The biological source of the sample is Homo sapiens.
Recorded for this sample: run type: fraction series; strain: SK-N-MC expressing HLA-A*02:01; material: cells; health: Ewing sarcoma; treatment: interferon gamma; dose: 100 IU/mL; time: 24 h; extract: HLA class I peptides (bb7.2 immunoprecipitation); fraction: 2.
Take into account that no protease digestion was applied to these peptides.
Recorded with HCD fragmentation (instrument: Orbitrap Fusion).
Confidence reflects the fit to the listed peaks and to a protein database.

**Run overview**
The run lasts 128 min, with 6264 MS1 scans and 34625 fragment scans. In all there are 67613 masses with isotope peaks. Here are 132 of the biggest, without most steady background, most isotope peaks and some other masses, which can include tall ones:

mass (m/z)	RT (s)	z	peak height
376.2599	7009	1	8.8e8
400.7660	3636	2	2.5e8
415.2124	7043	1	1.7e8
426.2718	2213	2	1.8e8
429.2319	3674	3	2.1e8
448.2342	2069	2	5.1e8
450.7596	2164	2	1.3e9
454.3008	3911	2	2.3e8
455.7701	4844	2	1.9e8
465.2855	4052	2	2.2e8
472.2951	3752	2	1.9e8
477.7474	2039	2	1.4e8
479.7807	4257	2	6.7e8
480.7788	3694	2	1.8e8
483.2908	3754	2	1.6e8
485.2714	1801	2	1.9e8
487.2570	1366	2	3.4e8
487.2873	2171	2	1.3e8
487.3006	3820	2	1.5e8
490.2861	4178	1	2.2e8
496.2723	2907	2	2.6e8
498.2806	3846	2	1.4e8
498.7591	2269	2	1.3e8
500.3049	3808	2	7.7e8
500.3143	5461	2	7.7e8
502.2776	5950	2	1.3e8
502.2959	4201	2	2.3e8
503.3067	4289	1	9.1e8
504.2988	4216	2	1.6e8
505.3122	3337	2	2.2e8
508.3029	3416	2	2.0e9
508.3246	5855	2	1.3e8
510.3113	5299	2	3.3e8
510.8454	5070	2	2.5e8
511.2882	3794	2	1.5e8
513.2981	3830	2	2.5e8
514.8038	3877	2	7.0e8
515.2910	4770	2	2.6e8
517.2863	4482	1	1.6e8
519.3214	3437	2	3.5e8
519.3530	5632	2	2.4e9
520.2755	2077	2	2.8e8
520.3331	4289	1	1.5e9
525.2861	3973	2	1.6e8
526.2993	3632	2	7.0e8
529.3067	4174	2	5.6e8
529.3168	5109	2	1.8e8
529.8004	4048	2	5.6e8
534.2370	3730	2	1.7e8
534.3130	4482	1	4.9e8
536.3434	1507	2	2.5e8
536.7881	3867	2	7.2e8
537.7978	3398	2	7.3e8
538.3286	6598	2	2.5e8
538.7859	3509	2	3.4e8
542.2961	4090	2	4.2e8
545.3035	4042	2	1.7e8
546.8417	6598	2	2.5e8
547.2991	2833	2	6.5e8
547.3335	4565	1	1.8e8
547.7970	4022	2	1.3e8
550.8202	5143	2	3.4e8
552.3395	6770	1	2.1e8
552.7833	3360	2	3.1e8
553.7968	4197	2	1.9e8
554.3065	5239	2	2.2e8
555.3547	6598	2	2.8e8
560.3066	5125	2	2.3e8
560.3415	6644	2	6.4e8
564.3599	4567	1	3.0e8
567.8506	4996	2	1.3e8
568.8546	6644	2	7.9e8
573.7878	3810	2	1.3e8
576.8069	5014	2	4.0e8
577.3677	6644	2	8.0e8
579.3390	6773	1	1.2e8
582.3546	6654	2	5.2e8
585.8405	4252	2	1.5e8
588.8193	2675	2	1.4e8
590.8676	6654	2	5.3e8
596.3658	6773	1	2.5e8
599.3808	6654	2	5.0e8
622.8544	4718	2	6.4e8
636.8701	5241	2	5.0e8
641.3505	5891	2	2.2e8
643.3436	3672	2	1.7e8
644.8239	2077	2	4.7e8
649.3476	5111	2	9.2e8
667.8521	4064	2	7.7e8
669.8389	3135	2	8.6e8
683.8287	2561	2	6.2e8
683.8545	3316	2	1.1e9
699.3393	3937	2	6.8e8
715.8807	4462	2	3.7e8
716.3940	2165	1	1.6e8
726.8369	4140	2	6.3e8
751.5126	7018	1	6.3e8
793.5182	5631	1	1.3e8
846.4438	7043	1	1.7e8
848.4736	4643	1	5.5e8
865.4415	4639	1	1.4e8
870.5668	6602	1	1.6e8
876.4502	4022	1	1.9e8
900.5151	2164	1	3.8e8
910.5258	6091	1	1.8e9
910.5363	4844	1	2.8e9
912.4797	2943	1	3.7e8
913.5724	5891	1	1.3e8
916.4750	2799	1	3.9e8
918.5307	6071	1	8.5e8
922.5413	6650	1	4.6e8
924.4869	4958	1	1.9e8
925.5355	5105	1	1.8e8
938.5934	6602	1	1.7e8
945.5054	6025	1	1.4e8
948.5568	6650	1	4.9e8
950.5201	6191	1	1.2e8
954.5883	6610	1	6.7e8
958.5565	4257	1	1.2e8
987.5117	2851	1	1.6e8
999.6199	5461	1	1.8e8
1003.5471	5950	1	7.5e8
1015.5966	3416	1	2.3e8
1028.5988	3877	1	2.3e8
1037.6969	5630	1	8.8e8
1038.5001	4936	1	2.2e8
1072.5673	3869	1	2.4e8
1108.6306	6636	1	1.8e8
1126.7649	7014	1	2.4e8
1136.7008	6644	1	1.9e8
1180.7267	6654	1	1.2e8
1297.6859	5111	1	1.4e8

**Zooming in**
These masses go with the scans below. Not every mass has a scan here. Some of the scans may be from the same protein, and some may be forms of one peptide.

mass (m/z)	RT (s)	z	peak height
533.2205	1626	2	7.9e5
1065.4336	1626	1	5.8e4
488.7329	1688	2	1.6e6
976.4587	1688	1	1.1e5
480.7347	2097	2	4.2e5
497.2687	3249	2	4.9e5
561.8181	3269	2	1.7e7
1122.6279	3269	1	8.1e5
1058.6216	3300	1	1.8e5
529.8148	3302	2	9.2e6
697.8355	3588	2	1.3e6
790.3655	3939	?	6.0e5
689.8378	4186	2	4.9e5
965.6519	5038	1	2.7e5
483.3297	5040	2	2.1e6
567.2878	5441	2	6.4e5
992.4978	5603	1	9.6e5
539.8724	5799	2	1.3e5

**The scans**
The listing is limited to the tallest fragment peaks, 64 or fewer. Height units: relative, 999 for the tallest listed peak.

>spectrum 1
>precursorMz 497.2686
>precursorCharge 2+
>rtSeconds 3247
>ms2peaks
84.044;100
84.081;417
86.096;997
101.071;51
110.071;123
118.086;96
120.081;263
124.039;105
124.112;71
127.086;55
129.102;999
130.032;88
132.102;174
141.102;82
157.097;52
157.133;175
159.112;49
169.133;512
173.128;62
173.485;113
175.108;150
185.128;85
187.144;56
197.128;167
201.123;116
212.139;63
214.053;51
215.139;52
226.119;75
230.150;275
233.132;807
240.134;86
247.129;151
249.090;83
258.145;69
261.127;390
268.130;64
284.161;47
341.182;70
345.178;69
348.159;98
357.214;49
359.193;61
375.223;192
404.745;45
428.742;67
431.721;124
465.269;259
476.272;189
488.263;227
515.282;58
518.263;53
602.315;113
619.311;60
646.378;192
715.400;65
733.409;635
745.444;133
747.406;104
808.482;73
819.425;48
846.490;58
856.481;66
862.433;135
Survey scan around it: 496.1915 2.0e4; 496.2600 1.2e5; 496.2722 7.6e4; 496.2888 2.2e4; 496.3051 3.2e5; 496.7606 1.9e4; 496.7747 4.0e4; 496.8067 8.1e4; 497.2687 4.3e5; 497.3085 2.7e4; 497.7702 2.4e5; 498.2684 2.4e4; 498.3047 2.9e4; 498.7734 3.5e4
Labelled peaks: Imm-L/I (86.096), a2 (233.132), y7 (733.409), Imm-K-NH3 (84.081), b2 (261.127), internal-TK (230.150), parent-CH4SO(2+) (465.269), parent-H2O(2+) (488.263), y3 (375.223), y6 (646.378), y4 (476.272), y1 (132.102), b2-CH4SO (197.128), y2 (247.129), b8 (862.433), b8(2+) (431.721), internal-LS (201.123), b7 (747.406), b3 (348.159), internal-LSG-H2O (240.134), b4-CH4SO (341.182), internal-TKD (345.178), internal-LSG (258.145), y7-H2O (715.400), internal-TK-H2O (212.139), internal-LS-CO (173.128), internal-SGLT (359.193), b6 (619.311), y8 (846.490), internal-LT-CO (187.144), b5 (518.263), internal-LT (215.139), y3-H2O (357.214), b3-CH4SO (284.161)
Putative IDs:
1. M[+15.9949]LSGLTKDL (99%)

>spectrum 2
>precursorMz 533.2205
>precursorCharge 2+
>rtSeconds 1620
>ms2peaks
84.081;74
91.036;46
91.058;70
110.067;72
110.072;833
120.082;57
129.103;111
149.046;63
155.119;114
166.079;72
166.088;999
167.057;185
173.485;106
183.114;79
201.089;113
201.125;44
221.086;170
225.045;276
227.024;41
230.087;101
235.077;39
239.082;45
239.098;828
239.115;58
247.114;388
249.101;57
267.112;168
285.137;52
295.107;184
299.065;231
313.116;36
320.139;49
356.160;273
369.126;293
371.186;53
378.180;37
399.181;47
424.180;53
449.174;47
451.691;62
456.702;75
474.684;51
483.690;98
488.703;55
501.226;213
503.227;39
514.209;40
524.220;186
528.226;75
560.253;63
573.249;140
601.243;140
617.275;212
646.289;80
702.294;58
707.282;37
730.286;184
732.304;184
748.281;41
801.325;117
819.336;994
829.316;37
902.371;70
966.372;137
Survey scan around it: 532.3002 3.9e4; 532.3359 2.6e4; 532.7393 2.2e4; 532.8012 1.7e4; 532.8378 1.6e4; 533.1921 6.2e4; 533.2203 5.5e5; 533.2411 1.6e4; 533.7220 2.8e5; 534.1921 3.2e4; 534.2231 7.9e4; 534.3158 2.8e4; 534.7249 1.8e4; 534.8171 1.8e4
Labelled peaks: y8 (819.336), Imm-H (110.072), b2 (247.114), y3 (356.160), parent-CH4SO(2+) (501.226), y6 (617.275), parent-H2O(2+) (524.220), y7 (732.304), y9 (966.372), y8-H2O (801.325), y2-H2O (201.089), y9(2+) (483.690), b7-CH4SO (646.289), b2-CH4SO (183.114), y9-CH4SO (902.371), y5 (560.253), y9-CH4SO(2+) (451.691), Imm-F (120.082), b9(2+) (488.703), b8(2+) (424.180), y9-H2O(2+) (474.684), b4 (449.174), internal-GGFH (399.181), y4 (503.227)
Putative IDs:
1. VM[+15.9949]SDGGFHEA (99%)

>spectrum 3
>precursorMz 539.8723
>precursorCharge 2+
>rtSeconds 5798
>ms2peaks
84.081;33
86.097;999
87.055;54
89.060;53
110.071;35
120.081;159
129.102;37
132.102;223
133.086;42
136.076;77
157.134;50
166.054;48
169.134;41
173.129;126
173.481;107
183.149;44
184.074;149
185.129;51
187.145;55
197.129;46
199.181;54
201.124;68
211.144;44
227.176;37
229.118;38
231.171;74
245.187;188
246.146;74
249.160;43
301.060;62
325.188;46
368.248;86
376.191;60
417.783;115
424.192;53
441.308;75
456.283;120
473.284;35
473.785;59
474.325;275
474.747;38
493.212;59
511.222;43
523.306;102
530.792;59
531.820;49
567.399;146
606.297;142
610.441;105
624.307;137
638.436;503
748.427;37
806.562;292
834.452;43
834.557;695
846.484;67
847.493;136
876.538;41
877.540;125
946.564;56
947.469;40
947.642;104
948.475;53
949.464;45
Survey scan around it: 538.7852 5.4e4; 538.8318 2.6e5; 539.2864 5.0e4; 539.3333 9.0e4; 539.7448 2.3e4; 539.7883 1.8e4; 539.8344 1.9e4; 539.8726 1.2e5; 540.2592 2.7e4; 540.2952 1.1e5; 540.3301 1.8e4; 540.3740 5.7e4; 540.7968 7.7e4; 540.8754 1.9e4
Labelled peaks: Imm-L/I (86.097), b8 (834.557), b6 (638.436), a8 (806.562), b9(2+) (474.325), y1 (132.102), y2 (245.187), b5 (567.399), b8(2+) (417.783), a6 (610.441), b9 (947.642), b7(2+) (368.248), y4 (441.308), internal-LA (185.129), internal-LA-CO (157.134), internal-PV (197.129), internal-PV-CO (169.134), y2-H2O (227.176)
Putative IDs:
1. RLLLAAPVLL (90%)
Probably co-isolated: YIM[+15.9949]SLPLNL/2 at m/z 540.30, with y2 (246.146), b3 (424.192), y4 (456.283), b4 (511.222), b5 (624.307)

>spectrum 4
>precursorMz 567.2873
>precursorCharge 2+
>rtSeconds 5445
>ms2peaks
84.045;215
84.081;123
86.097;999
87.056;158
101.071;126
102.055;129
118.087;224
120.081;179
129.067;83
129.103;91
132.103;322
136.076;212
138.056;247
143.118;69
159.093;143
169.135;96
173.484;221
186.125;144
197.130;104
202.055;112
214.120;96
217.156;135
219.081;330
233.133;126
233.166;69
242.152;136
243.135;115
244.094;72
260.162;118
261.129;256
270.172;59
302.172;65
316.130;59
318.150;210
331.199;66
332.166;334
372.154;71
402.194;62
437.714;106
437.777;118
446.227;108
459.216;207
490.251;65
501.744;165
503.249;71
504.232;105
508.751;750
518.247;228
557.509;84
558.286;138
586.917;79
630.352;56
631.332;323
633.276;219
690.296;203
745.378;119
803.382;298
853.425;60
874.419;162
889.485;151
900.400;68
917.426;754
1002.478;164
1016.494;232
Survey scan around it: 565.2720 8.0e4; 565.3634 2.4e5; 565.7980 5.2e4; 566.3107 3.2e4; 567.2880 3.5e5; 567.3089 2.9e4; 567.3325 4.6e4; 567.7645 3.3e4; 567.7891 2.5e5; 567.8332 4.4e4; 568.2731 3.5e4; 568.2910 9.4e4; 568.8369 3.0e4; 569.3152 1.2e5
Labelled peaks: Imm-L/I (86.097), b8 (917.426), b2 (219.081), b7 (803.382), b9 (1016.494), y1 (118.087), b5 (633.276), Imm-E-H2O (84.045), b3 (318.150), b6 (690.296), Imm-N (87.056), Imm-W (159.093), parent-H2O(2+) (558.286), y2 (217.156), Imm-E (102.055), b4 (504.232), b8-NH3 (900.400), y3 (331.199), b8-CH4SO (853.425), y6 (630.352)
Putative IDs:
1. AM[+15.9949]VWEGLNVV (99%)

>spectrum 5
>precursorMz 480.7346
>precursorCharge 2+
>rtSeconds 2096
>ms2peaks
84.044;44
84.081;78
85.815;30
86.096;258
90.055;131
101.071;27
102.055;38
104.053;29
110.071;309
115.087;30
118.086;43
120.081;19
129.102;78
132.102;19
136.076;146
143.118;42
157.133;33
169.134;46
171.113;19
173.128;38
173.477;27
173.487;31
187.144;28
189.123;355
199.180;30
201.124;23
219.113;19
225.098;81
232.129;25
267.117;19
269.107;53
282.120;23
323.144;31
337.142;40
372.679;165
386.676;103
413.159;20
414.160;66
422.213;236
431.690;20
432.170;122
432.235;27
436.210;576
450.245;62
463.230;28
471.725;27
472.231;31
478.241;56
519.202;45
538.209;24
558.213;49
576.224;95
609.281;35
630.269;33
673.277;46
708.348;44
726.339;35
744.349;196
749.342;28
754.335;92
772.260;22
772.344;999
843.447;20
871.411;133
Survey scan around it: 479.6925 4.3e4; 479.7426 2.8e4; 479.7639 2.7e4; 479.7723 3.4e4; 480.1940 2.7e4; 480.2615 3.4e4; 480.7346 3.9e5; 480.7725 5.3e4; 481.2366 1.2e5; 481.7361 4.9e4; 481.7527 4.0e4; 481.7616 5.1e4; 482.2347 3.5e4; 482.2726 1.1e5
Labelled peaks: b7 (772.344), b8(2+) (436.210), y2 (189.123), Imm-H (110.071), a7 (744.349), Imm-Y (136.076), b8 (871.411), y1 (90.055), b3 (432.170), b7(2+) (386.676), b5 (576.224), b7-H2O (754.335), internal-HS (225.098), b3-H2O (414.160), internal-MH (269.107), b5-H2O (558.213), b6 (673.277), b4 (519.202), b6(2+) (337.142), parent-H2O(2+) 13C (472.231), Imm-M (104.053), parent-H2O(2+) (471.725), internal-HSG (282.120), internal-MHSG (413.159), a2 (267.117), y2-H2O (171.113)
Putative IDs:
1. YMHSGPVVA (99%)

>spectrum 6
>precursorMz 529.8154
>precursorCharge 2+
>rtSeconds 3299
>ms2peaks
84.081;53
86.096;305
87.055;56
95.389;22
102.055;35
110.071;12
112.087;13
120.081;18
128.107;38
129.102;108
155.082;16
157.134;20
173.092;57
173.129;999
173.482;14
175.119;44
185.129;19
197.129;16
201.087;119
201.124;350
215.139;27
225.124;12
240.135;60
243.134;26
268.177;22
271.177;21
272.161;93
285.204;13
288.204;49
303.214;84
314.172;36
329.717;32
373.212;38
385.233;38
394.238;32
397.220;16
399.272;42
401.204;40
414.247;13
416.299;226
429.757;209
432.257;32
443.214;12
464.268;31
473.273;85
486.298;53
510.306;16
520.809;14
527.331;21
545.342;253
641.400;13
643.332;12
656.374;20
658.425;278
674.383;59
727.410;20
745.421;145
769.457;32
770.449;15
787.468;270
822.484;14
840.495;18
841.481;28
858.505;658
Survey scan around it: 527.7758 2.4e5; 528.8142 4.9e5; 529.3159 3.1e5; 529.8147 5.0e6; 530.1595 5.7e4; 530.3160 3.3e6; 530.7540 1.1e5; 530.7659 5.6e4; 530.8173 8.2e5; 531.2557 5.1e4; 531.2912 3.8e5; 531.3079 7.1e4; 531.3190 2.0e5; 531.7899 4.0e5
Labelled peaks: a2 (173.129), y7 (858.505), b2 (201.124), Imm-L/I (86.096), y5 (658.425), y6 (787.468), y4 (545.342), y3 (416.299), y7(2+) (429.757), internal-AE (201.087), b3 (272.161), internal-AE-CO (173.092), Imm-K-NH3 (84.081), y8(2+) (486.298), y2 (288.204), y3-NH3 (399.272), b4 (401.204), y6-H2O(2+) (385.233), internal-LAE (314.172), Imm-E (102.055), y6-H2O (769.457), y5(2+) (329.717), y6(2+) (394.238), b8(2+) (464.268), y7-NH3 (841.481), internal-EL-CO (215.139), internal-EL (243.134), y4-H2O (527.331), y2-NH3 (271.177), internal-LA-CO (157.134), internal-LA (185.129), y7-H2O (840.495), y6-NH3 (770.449), parent-H2O(2+) (520.809), internal-EKR (414.247), internal-KR (285.204), y5-NH3 (641.400), Imm-R-NH3 (112.087), internal-EL-H2O (225.124), b6 (643.332), internal-AELE (443.214)
Putative IDs:
1. SLAELEKRL (99%)

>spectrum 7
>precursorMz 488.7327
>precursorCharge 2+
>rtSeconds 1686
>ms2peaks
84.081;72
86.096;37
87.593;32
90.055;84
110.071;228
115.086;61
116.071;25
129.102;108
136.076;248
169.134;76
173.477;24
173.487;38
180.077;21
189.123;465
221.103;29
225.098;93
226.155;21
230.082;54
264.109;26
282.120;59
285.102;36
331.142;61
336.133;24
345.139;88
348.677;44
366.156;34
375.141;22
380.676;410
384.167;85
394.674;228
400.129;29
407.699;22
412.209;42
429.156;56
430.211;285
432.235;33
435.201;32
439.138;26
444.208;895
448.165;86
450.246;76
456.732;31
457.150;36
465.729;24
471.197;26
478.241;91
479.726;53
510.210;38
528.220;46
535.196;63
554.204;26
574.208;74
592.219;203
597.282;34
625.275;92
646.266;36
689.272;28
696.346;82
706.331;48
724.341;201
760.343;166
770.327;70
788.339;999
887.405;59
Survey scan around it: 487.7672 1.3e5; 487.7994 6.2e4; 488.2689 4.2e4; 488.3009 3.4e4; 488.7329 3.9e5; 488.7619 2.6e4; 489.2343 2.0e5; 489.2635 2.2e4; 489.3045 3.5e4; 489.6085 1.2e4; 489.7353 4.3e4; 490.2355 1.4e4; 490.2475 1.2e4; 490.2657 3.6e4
Relative to scan 5, this peptide measures about 16.00 Da heavier. Shared peaks include that scan's y1 and y2. Moved by the same mass, divided by the ion's charge: that scan's b3 to 448.165, b4 to 535.196, b5 to 592.219, b6 to 689.272, b6(2+) to 345.139.
Labelled peaks: b7 (788.339), b8(2+) (444.208), y2 (189.123), Imm-Y (136.076), Imm-H (110.071), b7(2+) (394.674), b5 (592.219), b7-CH4SO (724.341), a7 (760.343), internal-HS (225.098), b6-CH4SO (625.275), b6(2+) (345.139), b3 (448.165), b3-CH4SO (384.167), y1 (90.055), b5-H2O (574.208), b7-H2O (770.327), b4 (535.196), b8 (887.405), internal-HSG (282.120), internal-M[+15.9949]HSG (429.156), parent-H2O(2+) (479.726), b5-CH4SO (528.220), internal-M[+15.9949]H (285.102), b8-H2O(2+) (435.201), parent-CH4SO(2+) (456.732), b6 (689.272), internal-HSG-H2O (264.109), b4-CH4SO (471.197), b6-H2O(2+) (336.133)
Putative IDs:
1. YM[+15.9949]HSGPVVA (99%)

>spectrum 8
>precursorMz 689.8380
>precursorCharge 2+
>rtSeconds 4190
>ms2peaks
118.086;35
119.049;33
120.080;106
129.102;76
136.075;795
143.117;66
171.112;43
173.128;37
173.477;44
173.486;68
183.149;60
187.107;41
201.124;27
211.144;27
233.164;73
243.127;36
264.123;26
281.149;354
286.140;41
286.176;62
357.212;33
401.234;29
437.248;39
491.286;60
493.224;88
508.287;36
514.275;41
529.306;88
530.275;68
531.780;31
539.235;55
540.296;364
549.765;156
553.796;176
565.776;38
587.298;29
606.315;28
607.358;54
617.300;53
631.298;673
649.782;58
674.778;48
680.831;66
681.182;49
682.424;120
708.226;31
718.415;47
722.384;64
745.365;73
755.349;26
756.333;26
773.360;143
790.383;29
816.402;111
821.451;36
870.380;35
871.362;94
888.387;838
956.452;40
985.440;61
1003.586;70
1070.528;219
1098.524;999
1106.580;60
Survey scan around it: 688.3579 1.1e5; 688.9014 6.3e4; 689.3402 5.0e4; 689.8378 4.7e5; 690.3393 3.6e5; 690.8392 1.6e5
Labelled peaks: b10 (1098.524), b8 (888.387), Imm-Y (136.075), b11(2+) (631.298), y2 (281.149), a10 (1070.528), b10(2+) (549.765), b7 (773.360), b8-NH3 (871.362), b9(2+) (493.224), a7 (745.365), b4 (530.275), parent-H2O(2+) (680.831), b9 (985.440), y4 (491.286), internal-PL-CO (183.149), b8-H2O (870.380), y1 (118.086), b3 (401.234), b5 (587.298), y5 (606.315), internal-PL (211.144), b7-NH3 (756.333), b7-H2O (755.349)
Putative IDs:
1. RMLEGGEDPLYV (99%)

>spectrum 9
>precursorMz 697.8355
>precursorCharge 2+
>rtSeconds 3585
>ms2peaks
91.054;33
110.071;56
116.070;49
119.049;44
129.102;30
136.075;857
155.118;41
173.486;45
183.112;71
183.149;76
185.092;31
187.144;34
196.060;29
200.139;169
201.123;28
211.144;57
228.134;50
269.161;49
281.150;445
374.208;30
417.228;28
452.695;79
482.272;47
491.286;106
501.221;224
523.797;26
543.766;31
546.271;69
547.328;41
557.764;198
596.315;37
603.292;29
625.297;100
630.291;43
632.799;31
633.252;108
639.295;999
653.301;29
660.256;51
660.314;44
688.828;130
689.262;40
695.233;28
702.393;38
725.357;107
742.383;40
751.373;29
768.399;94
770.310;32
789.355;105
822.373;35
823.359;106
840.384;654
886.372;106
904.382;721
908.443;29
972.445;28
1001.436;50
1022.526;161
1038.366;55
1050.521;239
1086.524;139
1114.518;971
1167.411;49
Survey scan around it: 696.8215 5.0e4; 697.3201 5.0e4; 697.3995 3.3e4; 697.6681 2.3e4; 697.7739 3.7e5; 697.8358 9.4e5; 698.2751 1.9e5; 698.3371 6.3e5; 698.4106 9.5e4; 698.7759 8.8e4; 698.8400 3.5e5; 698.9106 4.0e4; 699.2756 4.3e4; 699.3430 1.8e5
Relative to scan 8, the neutral mass is about 16.00 Da heavier. Recurring here: scan 8's y2 and y4. Shifted by that mass: that scan's b3 to 417.228, b4 to 546.271, b5 to 603.292, b7 to 789.355, b8 to 904.382.
Labelled peaks: b11(2+) (639.295), b10 (1114.518), Imm-Y (136.075), b8 (904.382), b8-CH4SO (840.384), y2 (281.150), b10-CH4SO (1050.521), b9(2+) (501.221), b10(2+) (557.764), a10 (1086.524), parent-H2O(2+) (688.828), b7-CH4SO (725.357), y4 (491.286), b8-H2O (886.372), b7 (789.355), b8(2+) (452.695), internal-PL-CO (183.149), b4 (546.271), internal-PL (211.144), b9 (1001.436), b4-CH4SO (482.272), b6 (660.314), b11-H2O(2+) (630.291), b6-CH4SO (596.315), internal-PLY (374.208), b5 (603.292), b3 (417.228)
Putative IDs:
1. RM[+15.9949]LEGGEDPLYV (99%)

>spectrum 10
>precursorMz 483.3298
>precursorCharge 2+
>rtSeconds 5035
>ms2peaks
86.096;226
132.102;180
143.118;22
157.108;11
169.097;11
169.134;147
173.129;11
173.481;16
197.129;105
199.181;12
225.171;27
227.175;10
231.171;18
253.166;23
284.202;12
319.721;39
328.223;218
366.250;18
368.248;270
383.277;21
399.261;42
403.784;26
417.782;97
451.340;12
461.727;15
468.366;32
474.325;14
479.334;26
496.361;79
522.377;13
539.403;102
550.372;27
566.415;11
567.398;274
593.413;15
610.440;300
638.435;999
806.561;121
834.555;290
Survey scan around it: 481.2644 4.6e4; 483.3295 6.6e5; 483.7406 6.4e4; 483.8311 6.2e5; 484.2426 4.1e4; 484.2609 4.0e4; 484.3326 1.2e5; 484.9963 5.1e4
Compared with scan 3, this peptide measures about 113.09 Da lighter. The peaks in common include that scan's b5, b6, b7(2+), b8, b8(2+) and y1. Moved by the same mass: that scan's y4 to 328.223 (y3 here).
Labelled peaks: b6 (638.435), a6 (610.440), b8 (834.555), b5 (567.398), b7(2+) (368.248), Imm-L/I (86.096), y3 (328.223), y1 (132.102), internal-PV-CO (169.134), a8 (806.561), internal-PV (197.129), a5 (539.403), b8(2+) (417.782), b4 (496.361), y4 (399.261), b6(2+) (319.721), a4 (468.366), b5-NH3 (550.372), b4-NH3 (479.334), b2-NH3 (253.166), b3 (383.277), b3-NH3 (366.250), y2 (231.171), parent-H2O(2+) (474.325), b5(2+) (284.202), internal-LL-CO (199.181), internal-AP (169.097), internal-LL (227.175)
Putative IDs:
1. RLLLAAPVL (99%)

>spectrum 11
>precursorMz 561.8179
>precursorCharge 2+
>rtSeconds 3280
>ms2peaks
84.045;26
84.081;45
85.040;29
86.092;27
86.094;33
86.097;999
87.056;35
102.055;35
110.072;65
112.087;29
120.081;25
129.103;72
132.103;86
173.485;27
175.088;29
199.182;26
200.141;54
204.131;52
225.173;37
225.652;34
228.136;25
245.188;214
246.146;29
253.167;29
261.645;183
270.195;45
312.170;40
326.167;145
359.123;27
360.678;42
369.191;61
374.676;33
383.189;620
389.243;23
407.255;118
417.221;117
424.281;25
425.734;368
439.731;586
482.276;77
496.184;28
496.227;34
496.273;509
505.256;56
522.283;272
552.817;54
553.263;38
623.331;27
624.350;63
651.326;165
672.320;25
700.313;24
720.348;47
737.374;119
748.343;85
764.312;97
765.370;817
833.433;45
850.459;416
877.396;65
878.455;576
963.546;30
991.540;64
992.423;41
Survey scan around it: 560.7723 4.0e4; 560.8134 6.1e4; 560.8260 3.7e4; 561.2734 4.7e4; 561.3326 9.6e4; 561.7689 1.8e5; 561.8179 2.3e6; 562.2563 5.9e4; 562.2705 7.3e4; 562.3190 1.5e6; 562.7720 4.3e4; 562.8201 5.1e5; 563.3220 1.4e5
Labelled peaks: Imm-L/I (86.097), b6 (765.370), b6(2+) (383.189), b7(2+) (439.731), b7 (878.455), b8(2+) (496.273), a7 (850.459), b4 (522.283), y2 (245.188), b4(2+) (261.645), b5 (651.326), b5(2+) (326.167), a6 (737.374), b3 (407.255), y1 (132.103), b6-NH3 (748.343), Imm-H (110.072), b8 (991.540), b4-NH3 (505.256), parent-H2O(2+) (552.817), internal-NI-CO (200.141), b2 (270.195), Imm-E (102.055), Imm-N (87.056), b6-NH3(2+) (374.676), a8 (963.546), Imm-R-NH3 (112.087), b2-NH3 (253.167), internal-HDEN (496.184), internal-DEN (359.123), a5 (623.331), Imm-E-H2O (84.045), internal-NI (228.136), b3-H2O (389.243)
Putative IDs:
1. RLHDENILL (99%)

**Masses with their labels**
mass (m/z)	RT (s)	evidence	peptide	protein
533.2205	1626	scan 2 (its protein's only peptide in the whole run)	VM[+15.9949]SDGGFHEA	KPNA1 (rests on one peptide)
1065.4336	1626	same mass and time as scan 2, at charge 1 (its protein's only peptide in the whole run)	VM[+15.9949]SDGGFHEA	KPNA1 (rests on one peptide)
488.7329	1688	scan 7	YM[+15.9949]HSGPVVA	NME1
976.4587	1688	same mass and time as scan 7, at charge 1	YM[+15.9949]HSGPVVA	NME1
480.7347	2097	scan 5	YMHSGPVVA	NME1
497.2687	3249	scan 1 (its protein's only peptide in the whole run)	M[+15.9949]LSGLTKDL	NCAPH (rests on one peptide)
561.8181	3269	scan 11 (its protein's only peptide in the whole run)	RLHDENILL	RPGRIP1L (rests on one peptide)
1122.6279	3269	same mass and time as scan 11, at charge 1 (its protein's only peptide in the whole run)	RLHDENILL	RPGRIP1L (rests on one peptide)
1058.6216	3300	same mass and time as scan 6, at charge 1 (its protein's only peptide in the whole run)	SLAELEKRL	PARN (rests on one peptide)
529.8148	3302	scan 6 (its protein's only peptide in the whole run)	SLAELEKRL	PARN (rests on one peptide)
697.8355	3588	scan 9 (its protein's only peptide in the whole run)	RM[+15.9949]LEGGEDPLYV	WRNIP1 (rests on one peptide)
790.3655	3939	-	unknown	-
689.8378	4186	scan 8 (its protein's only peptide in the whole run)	RMLEGGEDPLYV	WRNIP1 (rests on one peptide)
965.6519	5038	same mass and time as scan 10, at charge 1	RLLLAAPVL	CNNM4
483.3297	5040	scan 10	RLLLAAPVL	CNNM4
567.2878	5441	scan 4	AM[+15.9949]VWEGLNVV	NME1 (or a close relative)
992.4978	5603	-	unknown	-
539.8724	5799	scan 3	RLLLAAPVLL	CNNM4

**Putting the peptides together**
- Scans 3 and 10: 2 peptides of Metal transporter CNNM4 (CNNM4, Q6P4Q7). These scans cover residues 18-27 of its 775 residues.
- Scans 4, 5 and 7: 2 peptides of Nucleoside diphosphate kinase A (NME1, P15531). These scans cover residues 67-84 of its 152 residues. 1 of the peptides could also come from a close relative.